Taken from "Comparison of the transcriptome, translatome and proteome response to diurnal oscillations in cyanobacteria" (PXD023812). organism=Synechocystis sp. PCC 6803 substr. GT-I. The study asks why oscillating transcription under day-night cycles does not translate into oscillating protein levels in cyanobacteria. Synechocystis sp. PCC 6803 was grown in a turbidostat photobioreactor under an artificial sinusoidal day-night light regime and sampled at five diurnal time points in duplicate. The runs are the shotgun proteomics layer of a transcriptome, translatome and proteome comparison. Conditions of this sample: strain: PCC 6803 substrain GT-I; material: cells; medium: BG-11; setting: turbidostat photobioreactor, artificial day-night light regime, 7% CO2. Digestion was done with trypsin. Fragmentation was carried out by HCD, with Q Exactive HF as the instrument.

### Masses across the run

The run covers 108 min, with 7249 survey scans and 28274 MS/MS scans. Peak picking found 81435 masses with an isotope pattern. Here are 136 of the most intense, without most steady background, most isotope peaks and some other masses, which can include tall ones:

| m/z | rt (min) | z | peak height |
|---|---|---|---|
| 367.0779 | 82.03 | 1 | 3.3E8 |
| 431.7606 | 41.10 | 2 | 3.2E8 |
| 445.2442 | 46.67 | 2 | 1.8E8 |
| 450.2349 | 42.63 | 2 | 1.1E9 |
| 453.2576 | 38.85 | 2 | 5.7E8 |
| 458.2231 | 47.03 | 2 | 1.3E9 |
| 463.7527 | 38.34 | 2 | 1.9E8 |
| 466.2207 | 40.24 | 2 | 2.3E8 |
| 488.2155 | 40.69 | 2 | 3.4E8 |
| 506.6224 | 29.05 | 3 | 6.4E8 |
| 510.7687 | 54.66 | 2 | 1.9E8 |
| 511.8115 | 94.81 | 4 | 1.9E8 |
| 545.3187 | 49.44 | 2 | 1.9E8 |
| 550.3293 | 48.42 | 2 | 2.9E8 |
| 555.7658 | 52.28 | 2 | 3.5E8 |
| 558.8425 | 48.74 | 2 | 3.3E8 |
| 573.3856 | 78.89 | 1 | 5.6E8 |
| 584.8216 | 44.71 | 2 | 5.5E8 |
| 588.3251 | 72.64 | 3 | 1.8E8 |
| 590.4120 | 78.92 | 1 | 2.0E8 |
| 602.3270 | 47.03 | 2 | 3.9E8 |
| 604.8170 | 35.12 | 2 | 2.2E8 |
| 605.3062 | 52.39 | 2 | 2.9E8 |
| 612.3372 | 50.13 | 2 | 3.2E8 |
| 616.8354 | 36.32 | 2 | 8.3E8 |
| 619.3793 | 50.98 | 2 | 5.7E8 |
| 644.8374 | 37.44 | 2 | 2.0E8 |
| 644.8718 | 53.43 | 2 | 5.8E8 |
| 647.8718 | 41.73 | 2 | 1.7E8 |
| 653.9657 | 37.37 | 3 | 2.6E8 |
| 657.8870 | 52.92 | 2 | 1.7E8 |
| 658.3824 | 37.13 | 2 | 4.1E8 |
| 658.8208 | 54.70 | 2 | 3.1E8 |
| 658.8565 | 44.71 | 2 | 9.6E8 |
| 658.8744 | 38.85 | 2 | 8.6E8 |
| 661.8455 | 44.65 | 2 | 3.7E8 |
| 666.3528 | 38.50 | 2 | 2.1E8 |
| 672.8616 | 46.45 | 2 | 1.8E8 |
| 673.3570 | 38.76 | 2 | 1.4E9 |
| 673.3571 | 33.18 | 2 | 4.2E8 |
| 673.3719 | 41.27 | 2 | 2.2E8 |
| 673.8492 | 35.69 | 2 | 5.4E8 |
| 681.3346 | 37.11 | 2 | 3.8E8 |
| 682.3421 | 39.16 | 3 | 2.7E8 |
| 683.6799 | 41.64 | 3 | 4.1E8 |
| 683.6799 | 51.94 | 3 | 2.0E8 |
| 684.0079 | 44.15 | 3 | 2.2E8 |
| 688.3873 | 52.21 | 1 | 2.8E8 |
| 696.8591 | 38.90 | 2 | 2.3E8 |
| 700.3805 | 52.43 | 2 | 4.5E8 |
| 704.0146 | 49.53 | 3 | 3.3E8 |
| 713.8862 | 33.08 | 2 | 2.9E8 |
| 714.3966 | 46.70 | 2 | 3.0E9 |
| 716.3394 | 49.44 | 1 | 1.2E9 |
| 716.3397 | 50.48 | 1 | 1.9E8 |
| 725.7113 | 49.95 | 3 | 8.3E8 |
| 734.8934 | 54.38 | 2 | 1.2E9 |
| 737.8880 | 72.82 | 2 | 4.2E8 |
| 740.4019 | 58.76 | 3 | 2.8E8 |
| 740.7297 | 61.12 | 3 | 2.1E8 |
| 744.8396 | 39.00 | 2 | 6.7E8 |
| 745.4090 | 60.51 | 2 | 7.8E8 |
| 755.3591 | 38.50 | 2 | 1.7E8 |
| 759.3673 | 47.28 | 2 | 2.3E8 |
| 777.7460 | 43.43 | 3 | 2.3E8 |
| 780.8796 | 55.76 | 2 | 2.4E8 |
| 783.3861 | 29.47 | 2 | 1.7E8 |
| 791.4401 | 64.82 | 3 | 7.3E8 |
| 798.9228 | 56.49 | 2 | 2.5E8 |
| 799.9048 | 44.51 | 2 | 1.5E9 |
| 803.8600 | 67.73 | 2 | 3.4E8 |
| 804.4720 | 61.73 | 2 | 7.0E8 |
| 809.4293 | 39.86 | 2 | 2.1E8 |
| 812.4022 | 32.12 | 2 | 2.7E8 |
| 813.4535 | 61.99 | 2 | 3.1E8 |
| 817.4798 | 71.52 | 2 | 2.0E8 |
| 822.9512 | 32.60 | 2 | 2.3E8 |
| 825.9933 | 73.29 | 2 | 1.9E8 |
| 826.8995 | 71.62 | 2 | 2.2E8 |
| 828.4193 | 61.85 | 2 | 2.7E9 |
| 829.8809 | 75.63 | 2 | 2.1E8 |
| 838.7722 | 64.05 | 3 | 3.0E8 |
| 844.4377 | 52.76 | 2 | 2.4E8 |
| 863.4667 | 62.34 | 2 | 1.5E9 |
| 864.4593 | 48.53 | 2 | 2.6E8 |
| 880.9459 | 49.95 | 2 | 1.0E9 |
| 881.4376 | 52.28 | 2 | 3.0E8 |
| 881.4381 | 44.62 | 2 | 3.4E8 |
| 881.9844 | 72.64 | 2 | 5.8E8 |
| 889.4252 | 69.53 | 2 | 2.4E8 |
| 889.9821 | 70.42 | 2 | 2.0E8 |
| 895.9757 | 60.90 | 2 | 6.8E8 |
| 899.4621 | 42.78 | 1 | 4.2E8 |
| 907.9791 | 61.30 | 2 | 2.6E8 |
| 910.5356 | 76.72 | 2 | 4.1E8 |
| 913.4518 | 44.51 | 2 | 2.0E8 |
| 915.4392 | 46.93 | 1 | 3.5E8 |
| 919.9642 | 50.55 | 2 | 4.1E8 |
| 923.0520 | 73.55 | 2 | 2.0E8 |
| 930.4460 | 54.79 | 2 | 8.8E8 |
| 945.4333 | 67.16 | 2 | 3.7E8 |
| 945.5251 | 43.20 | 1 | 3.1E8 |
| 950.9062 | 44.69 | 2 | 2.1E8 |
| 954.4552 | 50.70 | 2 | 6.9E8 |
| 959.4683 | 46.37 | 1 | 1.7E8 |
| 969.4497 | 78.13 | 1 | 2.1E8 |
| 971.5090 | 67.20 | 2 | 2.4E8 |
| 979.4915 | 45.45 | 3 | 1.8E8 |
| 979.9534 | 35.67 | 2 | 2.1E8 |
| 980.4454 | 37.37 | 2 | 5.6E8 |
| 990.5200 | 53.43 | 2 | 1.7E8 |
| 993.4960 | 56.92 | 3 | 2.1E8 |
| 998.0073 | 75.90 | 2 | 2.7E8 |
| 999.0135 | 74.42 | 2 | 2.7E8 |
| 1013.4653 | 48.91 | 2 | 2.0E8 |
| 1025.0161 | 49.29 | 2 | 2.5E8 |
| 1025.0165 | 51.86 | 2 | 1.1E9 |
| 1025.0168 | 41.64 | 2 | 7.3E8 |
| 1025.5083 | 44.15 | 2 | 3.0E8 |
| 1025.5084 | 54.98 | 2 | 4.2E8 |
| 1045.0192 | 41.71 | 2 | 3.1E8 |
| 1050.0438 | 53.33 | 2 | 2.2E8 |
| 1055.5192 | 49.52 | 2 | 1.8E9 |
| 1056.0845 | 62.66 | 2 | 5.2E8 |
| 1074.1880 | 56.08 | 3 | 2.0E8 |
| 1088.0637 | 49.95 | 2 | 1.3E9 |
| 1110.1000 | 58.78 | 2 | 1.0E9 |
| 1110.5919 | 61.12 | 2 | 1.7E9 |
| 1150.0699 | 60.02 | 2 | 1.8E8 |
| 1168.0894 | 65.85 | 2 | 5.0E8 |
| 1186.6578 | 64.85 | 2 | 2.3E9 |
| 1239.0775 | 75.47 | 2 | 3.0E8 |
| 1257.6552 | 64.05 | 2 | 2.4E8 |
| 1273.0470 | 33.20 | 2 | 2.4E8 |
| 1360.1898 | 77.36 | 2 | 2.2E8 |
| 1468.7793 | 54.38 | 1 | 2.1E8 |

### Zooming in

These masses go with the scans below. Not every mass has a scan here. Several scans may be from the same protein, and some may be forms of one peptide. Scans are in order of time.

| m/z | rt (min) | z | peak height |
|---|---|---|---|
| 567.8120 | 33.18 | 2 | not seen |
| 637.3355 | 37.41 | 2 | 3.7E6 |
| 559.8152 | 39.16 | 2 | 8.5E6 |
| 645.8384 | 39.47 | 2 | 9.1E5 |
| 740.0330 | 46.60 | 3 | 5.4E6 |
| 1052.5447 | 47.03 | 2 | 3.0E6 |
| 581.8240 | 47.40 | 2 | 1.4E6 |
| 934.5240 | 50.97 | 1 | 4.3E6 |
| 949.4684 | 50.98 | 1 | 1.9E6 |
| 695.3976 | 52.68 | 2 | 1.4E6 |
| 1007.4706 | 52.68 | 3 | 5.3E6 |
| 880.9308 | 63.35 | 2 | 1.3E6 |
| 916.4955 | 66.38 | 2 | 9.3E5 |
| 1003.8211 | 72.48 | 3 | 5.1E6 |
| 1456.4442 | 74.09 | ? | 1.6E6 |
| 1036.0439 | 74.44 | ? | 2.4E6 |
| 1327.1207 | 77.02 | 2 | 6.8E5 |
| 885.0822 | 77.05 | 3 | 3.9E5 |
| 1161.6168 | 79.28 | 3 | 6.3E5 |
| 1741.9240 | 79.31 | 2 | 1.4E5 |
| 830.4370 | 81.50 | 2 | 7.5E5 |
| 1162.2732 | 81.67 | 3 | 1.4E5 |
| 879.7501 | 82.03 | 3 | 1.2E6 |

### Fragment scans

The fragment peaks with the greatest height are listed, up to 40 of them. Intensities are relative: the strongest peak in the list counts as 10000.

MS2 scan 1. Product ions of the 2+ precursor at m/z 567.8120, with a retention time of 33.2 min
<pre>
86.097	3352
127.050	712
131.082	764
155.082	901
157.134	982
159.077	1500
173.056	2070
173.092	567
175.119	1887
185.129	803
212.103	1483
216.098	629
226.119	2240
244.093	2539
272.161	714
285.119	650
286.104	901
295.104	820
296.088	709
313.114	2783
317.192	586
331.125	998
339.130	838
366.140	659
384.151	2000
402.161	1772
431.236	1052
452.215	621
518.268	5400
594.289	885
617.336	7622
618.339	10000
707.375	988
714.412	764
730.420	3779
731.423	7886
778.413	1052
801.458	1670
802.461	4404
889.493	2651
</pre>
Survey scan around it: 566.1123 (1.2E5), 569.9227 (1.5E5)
Peak labels:
452.215 y4
594.289 y6
707.375 y7
778.413 y8
173.092 b2
714.412 y8-CH4SO
155.082 b2-H2O
226.119 b3-H2O
86.097 L/I immonium
Peptide: ATALALAATGM[Oxidation]K
Assignment confidence: 0.90
From: 3-oxoacyl-[acyl-carrier-protein] reductase (fabG, P73574)

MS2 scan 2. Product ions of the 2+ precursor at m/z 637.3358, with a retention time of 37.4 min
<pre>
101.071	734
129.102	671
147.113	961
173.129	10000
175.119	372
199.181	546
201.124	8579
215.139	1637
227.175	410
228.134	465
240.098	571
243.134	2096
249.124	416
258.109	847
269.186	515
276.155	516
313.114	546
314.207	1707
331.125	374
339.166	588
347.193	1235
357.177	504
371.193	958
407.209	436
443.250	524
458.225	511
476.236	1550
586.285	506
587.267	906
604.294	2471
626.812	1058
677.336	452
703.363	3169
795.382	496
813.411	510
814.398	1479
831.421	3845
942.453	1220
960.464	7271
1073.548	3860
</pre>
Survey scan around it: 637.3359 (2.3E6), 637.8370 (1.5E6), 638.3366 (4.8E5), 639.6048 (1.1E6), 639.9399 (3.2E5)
Peak labels:
147.113 y1
276.155 y2
347.193 y3
476.236 y4
604.294 y5
703.363 y6
831.421 y7
960.464 y8
1073.548 y9
201.124 b2
314.207 b3
443.250 b4
129.102 y1-H2O
458.225 y4-H2O
586.285 y5-H2O
587.267 y5-NH3
813.411 y7-H2O
814.398 y7-NH3
407.209 y7-H2O^2+
942.453 y8-H2O
173.129 a2
199.181 internal-LI-CO
215.139 internal-IE-CO
227.175 internal-LI
228.134 internal-QV
240.098 internal-EQ-H2O
243.134 internal-IE
258.109 internal-EQ
339.166 internal-EQV-H2O
357.177 internal-EQV
371.193 internal-IEQ
101.071 Q immonium
Peptide: SLIEQVQEAEK
Assignment confidence: 0.99
From: Fumarate reductase iron-sulfur subunit (sdhB, P73723)

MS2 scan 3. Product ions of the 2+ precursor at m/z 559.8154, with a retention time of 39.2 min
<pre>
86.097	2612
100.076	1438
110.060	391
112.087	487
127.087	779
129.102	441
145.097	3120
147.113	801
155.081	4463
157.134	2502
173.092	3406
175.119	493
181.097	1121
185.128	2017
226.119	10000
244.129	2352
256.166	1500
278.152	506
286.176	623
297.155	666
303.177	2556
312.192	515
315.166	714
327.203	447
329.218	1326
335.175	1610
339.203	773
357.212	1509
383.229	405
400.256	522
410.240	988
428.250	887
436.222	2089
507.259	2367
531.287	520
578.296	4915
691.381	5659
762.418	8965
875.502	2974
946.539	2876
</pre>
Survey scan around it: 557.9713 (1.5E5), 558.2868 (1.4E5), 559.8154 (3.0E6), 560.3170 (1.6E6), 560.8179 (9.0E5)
Compared with scan 1, the neutral mass is about 15.99 Da lighter. Shared peaks include scan 1's b2. Shifted by that mass: scan 1's y4 to 436.222, y6 to 578.296, y7 to 691.381, y8 to 762.418.
Peak labels:
147.113 y1
278.152 y2
335.175 y3
436.222 y4
507.259 y5
578.296 y6
691.381 y7
762.418 y8
875.502 y9
946.539 y10
173.092 b2
244.129 b3
357.212 b4
428.250 b5
129.102 y1-H2O
155.081 b2-H2O
226.119 b3-H2O
339.203 b4-H2O
410.240 b5-H2O
145.097 a2
329.218 a4
400.256 a5
157.134 internal-AL-CO
185.128 internal-AL
256.166 internal-ALA
286.176 internal-TAL
327.203 internal-ALAA
86.097 L/I immonium
Peptide: ATALALAATGMK
Assignment confidence: 0.99
From: 3-oxoacyl-[acyl-carrier-protein] reductase (fabG, P73574)

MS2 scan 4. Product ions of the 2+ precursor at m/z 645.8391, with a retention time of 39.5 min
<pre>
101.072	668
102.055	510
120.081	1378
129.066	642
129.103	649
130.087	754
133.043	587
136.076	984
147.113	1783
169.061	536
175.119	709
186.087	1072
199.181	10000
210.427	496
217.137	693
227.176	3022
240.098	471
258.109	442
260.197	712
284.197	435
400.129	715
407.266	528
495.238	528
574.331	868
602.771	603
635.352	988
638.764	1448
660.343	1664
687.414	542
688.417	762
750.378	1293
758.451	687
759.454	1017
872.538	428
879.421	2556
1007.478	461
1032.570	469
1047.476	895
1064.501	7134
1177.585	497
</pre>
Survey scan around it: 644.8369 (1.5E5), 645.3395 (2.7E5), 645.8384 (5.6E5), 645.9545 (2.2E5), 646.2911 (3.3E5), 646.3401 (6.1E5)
Peak labels:
147.113 y1
260.197 y2
407.266 y3
635.352 y5
750.378 y6
879.421 y7
1007.478 y8
1064.501 y9
1177.585 y10
227.176 b2
284.197 b3
129.103 y1-H2O
130.087 y1-NH3
495.238 y8-H2O^2+
1047.476 y9-NH3
199.181 a2
186.087 internal-GQ
240.098 internal-QE-H2O
258.109 internal-QE
101.072 Q immonium
102.055 E immonium
120.081 F immonium
Peptide: LLGQEDNNFIK
Assignment confidence: 0.99
From: Bifunctional protein ThiO/ThiG (thiO/thiG, Q55710)

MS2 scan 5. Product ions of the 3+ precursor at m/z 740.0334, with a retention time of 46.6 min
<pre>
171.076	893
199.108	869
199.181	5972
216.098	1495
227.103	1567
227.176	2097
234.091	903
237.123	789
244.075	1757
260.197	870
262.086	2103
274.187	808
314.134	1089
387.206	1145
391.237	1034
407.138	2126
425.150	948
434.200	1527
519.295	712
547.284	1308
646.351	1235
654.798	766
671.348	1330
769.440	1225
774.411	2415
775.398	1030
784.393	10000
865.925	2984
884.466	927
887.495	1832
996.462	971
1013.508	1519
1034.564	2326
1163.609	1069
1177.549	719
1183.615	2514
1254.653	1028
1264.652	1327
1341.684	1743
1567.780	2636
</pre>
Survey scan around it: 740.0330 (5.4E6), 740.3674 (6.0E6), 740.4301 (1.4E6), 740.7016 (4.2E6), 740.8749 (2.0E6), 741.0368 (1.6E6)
Peak labels:
260.197 y2
391.237 y3
519.295 y4
769.440 y6
884.466 y7
1013.508 y8
1183.615 y10
1254.653 y11
1341.684 y12
671.348 y12^2+
1567.780 y14
784.393 y14^2+
865.925 y15^2+
996.462 y17^2+
227.176 b2
387.206 b3
199.181 a2
199.108 internal-PE-CO
216.098 internal-SAG
227.103 internal-PE
234.091 internal-C[Carbamidomethyl]T-CO
244.075 internal-C[Carbamidomethyl]T-H2O
262.086 internal-C[Carbamidomethyl]T
314.134 internal-PES
407.138 internal-C[Carbamidomethyl]TY-H2O
425.150 internal-C[Carbamidomethyl]TY
Peptide: LLC[Carbamidomethyl]TYPESAGLEDHLQMIK
Assignment confidence: 0.99
From: Circadian clock oscillator protein KaiC 1 (kaiC1, P74646)

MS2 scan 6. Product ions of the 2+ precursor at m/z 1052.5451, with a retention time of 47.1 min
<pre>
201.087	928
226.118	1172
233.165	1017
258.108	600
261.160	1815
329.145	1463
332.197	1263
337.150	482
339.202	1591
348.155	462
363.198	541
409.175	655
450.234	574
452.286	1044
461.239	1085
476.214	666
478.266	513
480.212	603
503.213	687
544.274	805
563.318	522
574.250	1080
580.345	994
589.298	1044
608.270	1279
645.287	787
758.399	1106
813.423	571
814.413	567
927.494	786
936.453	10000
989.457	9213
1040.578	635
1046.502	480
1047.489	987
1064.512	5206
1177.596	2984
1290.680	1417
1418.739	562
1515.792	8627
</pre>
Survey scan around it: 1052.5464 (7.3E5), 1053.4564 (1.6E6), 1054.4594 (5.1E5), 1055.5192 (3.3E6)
Peak labels:
1064.512 y9
1177.596 y10
589.298 y10^2+
1290.680 y11
1418.739 y12
814.413 b7
927.494 b8
1040.578 b9
989.457 y8-H2O
1046.502 y9-H2O
1047.489 y9-NH3
Peptide: [Formyl]-LGREMAKLLGQEDNNFIK
Assignment confidence: 0.35
Close rivals: anything else 0.65
From: Bifunctional protein ThiO/ThiG (thiO/thiG, Q55710), if the peptide is right

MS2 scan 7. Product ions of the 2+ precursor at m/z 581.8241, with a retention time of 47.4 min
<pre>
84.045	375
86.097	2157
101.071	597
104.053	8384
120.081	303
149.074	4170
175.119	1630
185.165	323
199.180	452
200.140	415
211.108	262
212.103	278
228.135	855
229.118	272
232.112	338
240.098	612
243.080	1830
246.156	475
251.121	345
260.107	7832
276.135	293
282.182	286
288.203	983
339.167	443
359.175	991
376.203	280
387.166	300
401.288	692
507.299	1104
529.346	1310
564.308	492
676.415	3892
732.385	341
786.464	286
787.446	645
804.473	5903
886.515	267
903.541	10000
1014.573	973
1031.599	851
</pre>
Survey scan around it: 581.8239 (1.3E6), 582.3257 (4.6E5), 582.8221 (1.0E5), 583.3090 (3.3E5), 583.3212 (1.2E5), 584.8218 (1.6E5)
Peak labels:
175.119 y1
288.203 y2
401.288 y3
529.346 y4
676.415 y5
804.473 y6
903.541 y7
1031.599 y8
260.107 b2
359.175 b3
787.446 y6-NH3
886.515 y7-NH3
1014.573 y8-NH3
243.080 b2-NH3
232.112 a2
200.140 internal-QV-CO
228.135 internal-QV
276.135 internal-QF
84.045 Q-NH3 immonium
86.097 L/I immonium
101.071 Q immonium
104.053 M immonium
120.081 F immonium
Peptide: MQVQFQILR
Assignment confidence: 0.99
From: Fumarate reductase iron-sulfur subunit (sdhB, P73723)

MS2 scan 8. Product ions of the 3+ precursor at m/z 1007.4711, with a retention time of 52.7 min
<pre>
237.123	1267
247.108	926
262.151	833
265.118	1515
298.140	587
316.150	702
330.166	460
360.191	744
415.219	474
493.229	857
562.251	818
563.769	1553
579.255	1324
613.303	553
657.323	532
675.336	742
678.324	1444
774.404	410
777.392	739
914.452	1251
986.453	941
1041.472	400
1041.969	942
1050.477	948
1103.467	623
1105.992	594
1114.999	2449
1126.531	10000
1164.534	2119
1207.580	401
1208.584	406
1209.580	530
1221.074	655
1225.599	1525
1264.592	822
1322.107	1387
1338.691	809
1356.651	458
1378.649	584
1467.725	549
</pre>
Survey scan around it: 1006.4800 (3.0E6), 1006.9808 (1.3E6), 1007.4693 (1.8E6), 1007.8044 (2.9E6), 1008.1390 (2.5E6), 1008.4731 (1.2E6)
Peak labels:
262.151 y2
579.255 y5
678.324 y6
777.392 y7
914.452 y8
1126.531 y10
563.769 y10^2+
1225.599 y11
613.303 y11^2+
1338.691 y12
1467.725 y13
986.453 y17^2+
1050.477 y18^2+
1114.999 y19^2+
1164.534 y20^2+
1221.074 y21^2+
1264.592 y22^2+
1322.107 y23^2+
1378.649 y24^2+
265.118 b2
493.229 b4
1207.580 y11-H2O
1208.584 y11-NH3
1041.472 y18-H2O^2+
1041.969 y18-NH3^2+
1105.992 y19-H2O^2+
247.108 b2-H2O
360.191 b3-H2O
562.251 b5-H2O
675.336 b6-H2O
774.404 b7-H2O
237.123 a2
298.140 internal-IDS-H2O
316.150 internal-IDS
330.166 internal-TID
415.219 internal-DSLV
1209.580 y11-NH3 isotope
Peptide: YTIDSLVEQC[Carbamidomethyl]ESQELVPDHVVGMESR
Assignment confidence: 0.99
From: Adenine phosphoribosyltransferase (apt, P73935)

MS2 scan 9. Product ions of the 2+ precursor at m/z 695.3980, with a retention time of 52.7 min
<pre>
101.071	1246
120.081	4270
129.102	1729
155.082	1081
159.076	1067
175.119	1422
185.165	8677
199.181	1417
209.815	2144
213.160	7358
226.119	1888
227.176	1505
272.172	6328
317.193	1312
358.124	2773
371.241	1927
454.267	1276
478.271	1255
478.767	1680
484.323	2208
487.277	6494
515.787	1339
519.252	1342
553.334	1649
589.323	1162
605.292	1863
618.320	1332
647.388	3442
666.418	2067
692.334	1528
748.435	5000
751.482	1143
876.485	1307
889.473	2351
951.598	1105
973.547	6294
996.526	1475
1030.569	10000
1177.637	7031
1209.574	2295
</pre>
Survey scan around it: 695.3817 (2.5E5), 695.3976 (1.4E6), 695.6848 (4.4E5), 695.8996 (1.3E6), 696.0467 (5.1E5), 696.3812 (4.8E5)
Peak labels:
175.119 y1
272.172 y2
371.241 y3
484.323 y4
647.388 y5
748.435 y6
973.547 y8
487.277 y8^2+
1030.569 y9
515.787 y9^2+
1177.637 y10
589.323 y10^2+
213.160 b2
478.271 y8-H2O^2+
478.767 y8-NH3^2+
185.165 a2
155.082 internal-GP
226.119 internal-PQ
101.071 Q immonium
120.081 F immonium
Peptide: VLFGPQTYLVPR
Assignment confidence: 0.99
From: Bifunctional protein ThiO/ThiG (thiO/thiG, Q55710)

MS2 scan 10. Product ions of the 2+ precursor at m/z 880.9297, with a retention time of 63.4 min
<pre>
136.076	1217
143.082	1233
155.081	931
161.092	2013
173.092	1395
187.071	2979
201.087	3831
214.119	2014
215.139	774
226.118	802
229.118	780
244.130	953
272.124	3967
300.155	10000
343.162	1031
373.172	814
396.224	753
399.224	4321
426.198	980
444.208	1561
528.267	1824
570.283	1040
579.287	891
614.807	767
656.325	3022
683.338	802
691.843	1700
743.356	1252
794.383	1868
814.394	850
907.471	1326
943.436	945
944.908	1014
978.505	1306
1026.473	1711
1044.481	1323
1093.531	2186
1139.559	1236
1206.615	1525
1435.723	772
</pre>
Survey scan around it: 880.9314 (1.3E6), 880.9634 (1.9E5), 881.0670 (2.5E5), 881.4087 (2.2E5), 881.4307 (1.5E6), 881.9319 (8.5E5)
Peak labels:
161.092 y2
187.071 b2
300.155 b3
399.224 b4
528.267 b5
656.325 b6
743.356 b7
814.394 b8
943.436 b9
1044.481 b10
143.082 y2-H2O
272.124 y3-H2O
343.162 y4-H2O
1026.473 b10-H2O
1139.559 b11-H2O
155.081 internal-AT-H2O
173.092 internal-AT
201.087 internal-AE
215.139 internal-TI
226.118 internal-ATA-H2O
229.118 internal-VE
244.130 internal-ATA
373.172 internal-TAAE
444.208 internal-VEQS
Peptide: DALVEQSAETIATAAEAA
Assignment confidence: 0.99
From: Ssr2062 protein (ssr2062, P73494)

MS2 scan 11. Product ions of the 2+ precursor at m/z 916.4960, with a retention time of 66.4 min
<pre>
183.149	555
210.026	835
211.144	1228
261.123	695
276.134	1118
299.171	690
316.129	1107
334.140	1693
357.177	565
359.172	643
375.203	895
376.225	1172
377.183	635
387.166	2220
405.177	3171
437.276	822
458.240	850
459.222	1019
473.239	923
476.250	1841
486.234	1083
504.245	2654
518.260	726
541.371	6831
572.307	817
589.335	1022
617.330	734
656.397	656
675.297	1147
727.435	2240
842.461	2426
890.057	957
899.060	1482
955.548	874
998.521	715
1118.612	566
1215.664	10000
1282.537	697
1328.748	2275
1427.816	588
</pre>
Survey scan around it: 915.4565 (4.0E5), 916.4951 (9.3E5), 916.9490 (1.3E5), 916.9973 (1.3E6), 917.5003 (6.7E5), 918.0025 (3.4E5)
Peak labels:
541.371 y5
656.397 y6
727.435 y7
842.461 y8
955.548 y9
1118.612 y10
1215.664 y11
1328.748 y12
1427.816 y13
334.140 b3
405.177 b4
504.245 b5
617.330 b6
316.129 b3-H2O
387.166 b4-H2O
486.234 b5-H2O
377.183 a4
476.250 a5
589.335 a6
183.149 internal-LP-CO
211.144 internal-LP
261.123 internal-PY
276.134 internal-GFA
375.203 internal-GFAV
675.297 internal-PYIN[Deamidated]AD
Peptide: EGFAVLPYIN[Deamidated]ADPLLAK
Assignment confidence: 0.99
From: Bifunctional protein ThiO/ThiG (thiO/thiG, Q55710)

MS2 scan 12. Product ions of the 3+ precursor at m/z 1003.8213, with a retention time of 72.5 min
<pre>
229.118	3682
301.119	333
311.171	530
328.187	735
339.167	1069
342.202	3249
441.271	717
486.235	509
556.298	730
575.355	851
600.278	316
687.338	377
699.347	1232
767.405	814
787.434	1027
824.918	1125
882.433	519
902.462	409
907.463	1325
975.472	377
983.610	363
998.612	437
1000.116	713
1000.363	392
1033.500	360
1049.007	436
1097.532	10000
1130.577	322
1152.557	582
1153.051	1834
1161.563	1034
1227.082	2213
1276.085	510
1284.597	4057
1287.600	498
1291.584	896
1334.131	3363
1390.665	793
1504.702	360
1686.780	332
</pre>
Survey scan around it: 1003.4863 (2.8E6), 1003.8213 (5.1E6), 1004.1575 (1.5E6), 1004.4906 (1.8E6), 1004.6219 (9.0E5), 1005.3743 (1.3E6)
Peak labels:
907.463 y8
767.405 y13^2+
824.918 y14^2+
882.433 y15^2+
975.472 y16^2+
1049.007 y17^2+
1097.532 y18^2+
1161.563 y19^2+
1227.082 y20^2+
1284.597 y21^2+
1334.131 y22^2+
1390.665 y23^2+
229.118 b2
342.202 b3
441.271 b4
556.298 b5
687.338 b6
1152.557 y19-H2O^2+
1153.051 y19-NH3^2+
1276.085 y21-NH3^2+
328.187 internal-IVD
Peptide: DLIVDMQPFWDDLERVEPYVSTQGR selected as M+1
Assignment confidence: 0.99
From: Fumarate reductase iron-sulfur subunit (sdhB, P73723)

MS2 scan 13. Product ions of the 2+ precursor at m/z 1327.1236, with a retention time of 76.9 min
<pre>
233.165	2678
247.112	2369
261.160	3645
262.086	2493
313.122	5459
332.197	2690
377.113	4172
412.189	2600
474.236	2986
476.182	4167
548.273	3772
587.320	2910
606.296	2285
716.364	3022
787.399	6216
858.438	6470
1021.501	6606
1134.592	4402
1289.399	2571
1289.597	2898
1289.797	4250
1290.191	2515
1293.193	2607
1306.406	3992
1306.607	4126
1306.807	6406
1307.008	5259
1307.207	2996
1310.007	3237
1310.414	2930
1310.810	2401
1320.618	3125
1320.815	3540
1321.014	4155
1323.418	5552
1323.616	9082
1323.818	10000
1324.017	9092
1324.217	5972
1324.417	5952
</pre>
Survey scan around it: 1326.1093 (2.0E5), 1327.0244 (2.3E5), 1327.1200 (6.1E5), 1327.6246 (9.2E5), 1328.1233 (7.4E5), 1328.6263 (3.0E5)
Peak labels:
313.122 y2
412.189 y3
261.160 b2
332.197 b3
548.273 b5
716.364 b7
787.399 b8
858.438 b9
1021.501 b10
1134.592 b11
233.165 a2
474.236 internal-PAAAY
587.320 internal-PAAAYI
Peptide: FLATDPAAAYITGQTFNVDGGMVM[Oxidation]F
Assignment confidence: 0.90
From: 3-oxoacyl-[acyl-carrier-protein] reductase (fabG, P73574)

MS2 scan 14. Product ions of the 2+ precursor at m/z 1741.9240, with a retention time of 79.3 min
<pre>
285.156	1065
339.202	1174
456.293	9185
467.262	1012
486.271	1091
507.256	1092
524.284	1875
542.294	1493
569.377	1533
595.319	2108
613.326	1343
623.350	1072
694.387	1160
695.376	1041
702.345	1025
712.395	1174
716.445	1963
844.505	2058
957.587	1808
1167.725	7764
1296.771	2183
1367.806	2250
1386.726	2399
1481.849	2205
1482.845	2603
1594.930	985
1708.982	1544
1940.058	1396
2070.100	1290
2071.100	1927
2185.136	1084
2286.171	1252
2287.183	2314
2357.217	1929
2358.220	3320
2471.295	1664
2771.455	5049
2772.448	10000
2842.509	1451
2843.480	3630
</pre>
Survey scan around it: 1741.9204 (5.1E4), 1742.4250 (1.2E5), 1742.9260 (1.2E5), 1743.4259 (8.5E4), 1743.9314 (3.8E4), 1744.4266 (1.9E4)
Peak labels:
456.293 y4
569.377 y5
716.445 y6
844.505 y7
957.587 y8
1167.725 y10
1296.771 y11
1367.806 y12
1481.849 y13
1594.930 y14
1708.982 y15
2070.100 y18
2185.136 y19
2286.171 y20
2357.217 y21
2771.455 y25
542.294 b6
712.395 b8
339.202 b4-H2O
524.284 b6-H2O
623.350 b7-H2O
694.387 b8-H2O
695.376 b8-NH3
285.156 internal-VNA
486.271 internal-QFIP
1482.845 y13 isotope
2071.100 y18 isotope
2287.183 y20 isotope
2358.220 y21 isotope
2772.448 y25 isotope
Peptide: GVTVNAVAPGFIATDMTENLNAEPILQFIPLAR
Assignment confidence: 0.99
From: 3-oxoacyl-[acyl-carrier-protein] reductase (fabG, P73574)

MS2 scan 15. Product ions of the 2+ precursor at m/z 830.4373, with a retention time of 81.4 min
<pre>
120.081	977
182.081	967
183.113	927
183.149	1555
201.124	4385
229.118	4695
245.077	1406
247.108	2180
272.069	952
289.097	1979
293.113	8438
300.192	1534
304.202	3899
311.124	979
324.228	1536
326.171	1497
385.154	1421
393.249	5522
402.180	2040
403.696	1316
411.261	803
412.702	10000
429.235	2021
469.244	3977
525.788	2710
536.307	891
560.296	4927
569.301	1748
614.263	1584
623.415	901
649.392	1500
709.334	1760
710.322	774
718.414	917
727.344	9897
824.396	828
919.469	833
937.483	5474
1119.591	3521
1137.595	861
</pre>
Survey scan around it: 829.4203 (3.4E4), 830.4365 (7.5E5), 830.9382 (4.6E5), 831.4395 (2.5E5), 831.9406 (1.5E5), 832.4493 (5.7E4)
Peak labels:
182.081 y1
311.124 y2
289.097 b2
402.180 b3
614.263 b5
727.344 b6
824.396 b7
937.483 b8
1137.595 b10
293.113 y2-H2O
272.069 b2-NH3
385.154 b3-NH3
709.334 b6-H2O
710.322 b6-NH3
919.469 b8-H2O
1119.591 b10-H2O
183.113 internal-IS-H2O
201.124 internal-IS
229.118 internal-DL
300.192 internal-SLV
324.228 internal-LPI
326.171 internal-LPD
411.261 internal-PIIS
429.235 internal-SLVE
536.307 internal-PDLPI
623.415 internal-PIISLV
649.392 internal-PDLPII
Peptide: QC[Carbamidomethyl]LPDLPIISLVEY
Assignment confidence: 0.99
From: Adenine phosphoribosyltransferase (apt, P73935)

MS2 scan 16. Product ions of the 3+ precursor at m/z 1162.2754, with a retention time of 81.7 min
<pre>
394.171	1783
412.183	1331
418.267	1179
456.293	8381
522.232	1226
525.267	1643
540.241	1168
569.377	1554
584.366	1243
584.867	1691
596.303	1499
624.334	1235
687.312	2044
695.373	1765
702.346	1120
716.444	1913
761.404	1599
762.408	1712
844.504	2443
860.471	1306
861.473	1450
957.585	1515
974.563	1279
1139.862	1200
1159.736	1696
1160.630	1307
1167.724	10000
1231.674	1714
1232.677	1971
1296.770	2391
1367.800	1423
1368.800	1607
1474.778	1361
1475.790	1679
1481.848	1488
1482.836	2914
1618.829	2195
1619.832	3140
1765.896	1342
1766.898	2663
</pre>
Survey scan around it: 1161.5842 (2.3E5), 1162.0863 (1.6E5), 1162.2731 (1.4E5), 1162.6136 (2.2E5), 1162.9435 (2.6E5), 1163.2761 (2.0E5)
Peak labels:
456.293 y4
569.377 y5
716.444 y6
844.504 y7
957.585 y8
1167.724 y10
584.366 y10^2+
1296.770 y11
1367.800 y12
1481.848 y13
525.267 b6-H2O
624.334 b7-H2O
695.373 b8-H2O
412.183 internal-NAEP
584.867 y10^2+ isotope
1368.800 y12 isotope
Peptide: GVTVN[Deamidated]AVAPGFIATDMTENLNAEPILQFIPLAR selected as M+1
Assignment confidence: 0.35
Close rivals: GVTVN[Deamidated]AVAPGFIATDMTEN[Deamidated]LNAEPILQFIPLAR 0.25; GVTVN[Deamidated]AVAPGFIATDMTENLN[Deamidated]AEPILQFIPLAR 0.15; GVTVNAVAPGFIATDMTENLN[Deamidated]AEPILQFIPLAR selected as M+1 0.05; anything else 0.20
From: 3-oxoacyl-[acyl-carrier-protein] reductase (fabG, P73574)

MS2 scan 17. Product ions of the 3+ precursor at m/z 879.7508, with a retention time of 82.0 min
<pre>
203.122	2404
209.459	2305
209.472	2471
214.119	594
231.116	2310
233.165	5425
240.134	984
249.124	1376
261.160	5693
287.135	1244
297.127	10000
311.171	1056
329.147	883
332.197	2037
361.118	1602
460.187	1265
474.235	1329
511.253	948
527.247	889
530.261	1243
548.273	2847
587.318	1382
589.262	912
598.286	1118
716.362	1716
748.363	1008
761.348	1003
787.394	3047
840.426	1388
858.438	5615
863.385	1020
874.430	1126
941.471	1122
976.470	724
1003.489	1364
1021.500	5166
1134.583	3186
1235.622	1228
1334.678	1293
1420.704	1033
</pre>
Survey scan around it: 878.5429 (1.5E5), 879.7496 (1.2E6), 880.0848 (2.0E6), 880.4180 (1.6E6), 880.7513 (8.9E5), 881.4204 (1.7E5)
Compared with scan 13, the neutral mass is about 16.00 Da lighter. Recurring here: that scan's b2, b3, b5, b7, b8, b9, b10 and b11. Shifted by that mass: that scan's y2 to 297.127.
Peak labels:
297.127 y2
261.160 b2
332.197 b3
548.273 b5
716.362 b7
787.394 b8
858.438 b9
1021.500 b10
1134.583 b11
1235.622 b12
1420.704 b14
530.261 b5-H2O
840.426 b9-H2O
1003.489 b10-H2O
233.165 a2
203.122 internal-MV-CO
214.119 internal-NV
231.116 internal-MV
240.134 internal-PAA
249.124 internal-TF
287.135 internal-TGQ
311.171 internal-PAAA
329.147 internal-NVD
361.118 internal-DGGM
474.235 internal-PAAAY
587.318 internal-PAAAYI
Peptide: FLATDPAAAYITGQTFNVDGGMVMF
Assignment confidence: 0.90
From: 3-oxoacyl-[acyl-carrier-protein] reductase (fabG, P73574)

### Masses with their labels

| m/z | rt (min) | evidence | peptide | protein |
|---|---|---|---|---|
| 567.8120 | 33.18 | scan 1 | ATALALAATGM[Oxidation]K | fabG |
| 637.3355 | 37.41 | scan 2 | SLIEQVQEAEK | sdhB |
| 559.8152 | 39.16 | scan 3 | ATALALAATGMK | fabG |
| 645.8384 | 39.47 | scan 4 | LLGQEDNNFIK | thiO/thiG |
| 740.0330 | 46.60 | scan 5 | LLC[Carbamidomethyl]TYPESAGLEDHLQMIK | kaiC1 |
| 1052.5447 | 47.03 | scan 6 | [Formyl]-LGREMAKLLGQEDNNFIK (only a guess) | thiO/thiG, if the peptide is right |
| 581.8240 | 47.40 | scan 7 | MQVQFQILR | sdhB |
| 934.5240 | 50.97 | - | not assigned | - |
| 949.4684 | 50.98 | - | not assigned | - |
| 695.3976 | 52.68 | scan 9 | VLFGPQTYLVPR | thiO/thiG |
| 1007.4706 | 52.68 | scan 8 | YTIDSLVEQC[Carbamidomethyl]ESQELVPDHVVGMESR | apt |
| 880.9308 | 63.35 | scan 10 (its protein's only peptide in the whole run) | DALVEQSAETIATAAEAA | Ssr2062 protein (P73494) (rests on one peptide) |
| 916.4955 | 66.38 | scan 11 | EGFAVLPYIN[Deamidated]ADPLLAK | thiO/thiG |
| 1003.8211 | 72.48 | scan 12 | DLIVDMQPFWDDLERVEPYVSTQGR selected as M+1 | sdhB |
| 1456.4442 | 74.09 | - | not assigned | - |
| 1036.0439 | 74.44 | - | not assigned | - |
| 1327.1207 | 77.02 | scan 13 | FLATDPAAAYITGQTFNVDGGMVM[Oxidation]F | fabG |
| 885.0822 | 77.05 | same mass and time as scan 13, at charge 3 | FLATDPAAAYITGQTFNVDGGMVM[Oxidation]F | fabG |
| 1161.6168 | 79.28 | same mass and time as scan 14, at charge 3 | GVTVNAVAPGFIATDMTENLNAEPILQFIPLAR | fabG |
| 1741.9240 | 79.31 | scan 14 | GVTVNAVAPGFIATDMTENLNAEPILQFIPLAR | fabG |
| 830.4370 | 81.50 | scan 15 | QC[Carbamidomethyl]LPDLPIISLVEY | apt |
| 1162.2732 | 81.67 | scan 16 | GVTVN[Deamidated]AVAPGFIATDMTENLNAEPILQFIPLAR selected as M+1 (modification uncertain) | fabG |
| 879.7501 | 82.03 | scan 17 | FLATDPAAAYITGQTFNVDGGMVMF | fabG |

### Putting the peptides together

- Scans 1, 3, 13, 14, 16 and 17: 3 peptides of 3-oxoacyl-[acyl-carrier-protein] reductase (fabG, P73574). These scans cover residues 21-32, 178-210 and 223-247 of its 247 residues.
- Scans 2, 7 and 12: 3 peptides of Fumarate reductase iron-sulfur subunit (sdhB, P73723). These scans cover residues 1-9, 107-131 and 317-327 of its 331 residues.
- Scans 4, 9 and 11: 3 peptides of Bifunctional protein ThiO/ThiG (thiO/thiG, Q55710). These scans cover residues 235-246, 488-498 and 525-541 of its 656 residues. Scan 6 may belong here too.
- Scans 8 and 15: 2 peptides of Adenine phosphoribosyltransferase (apt, P73935). These scans cover residues 35-60 and 159-172 of its 172 residues.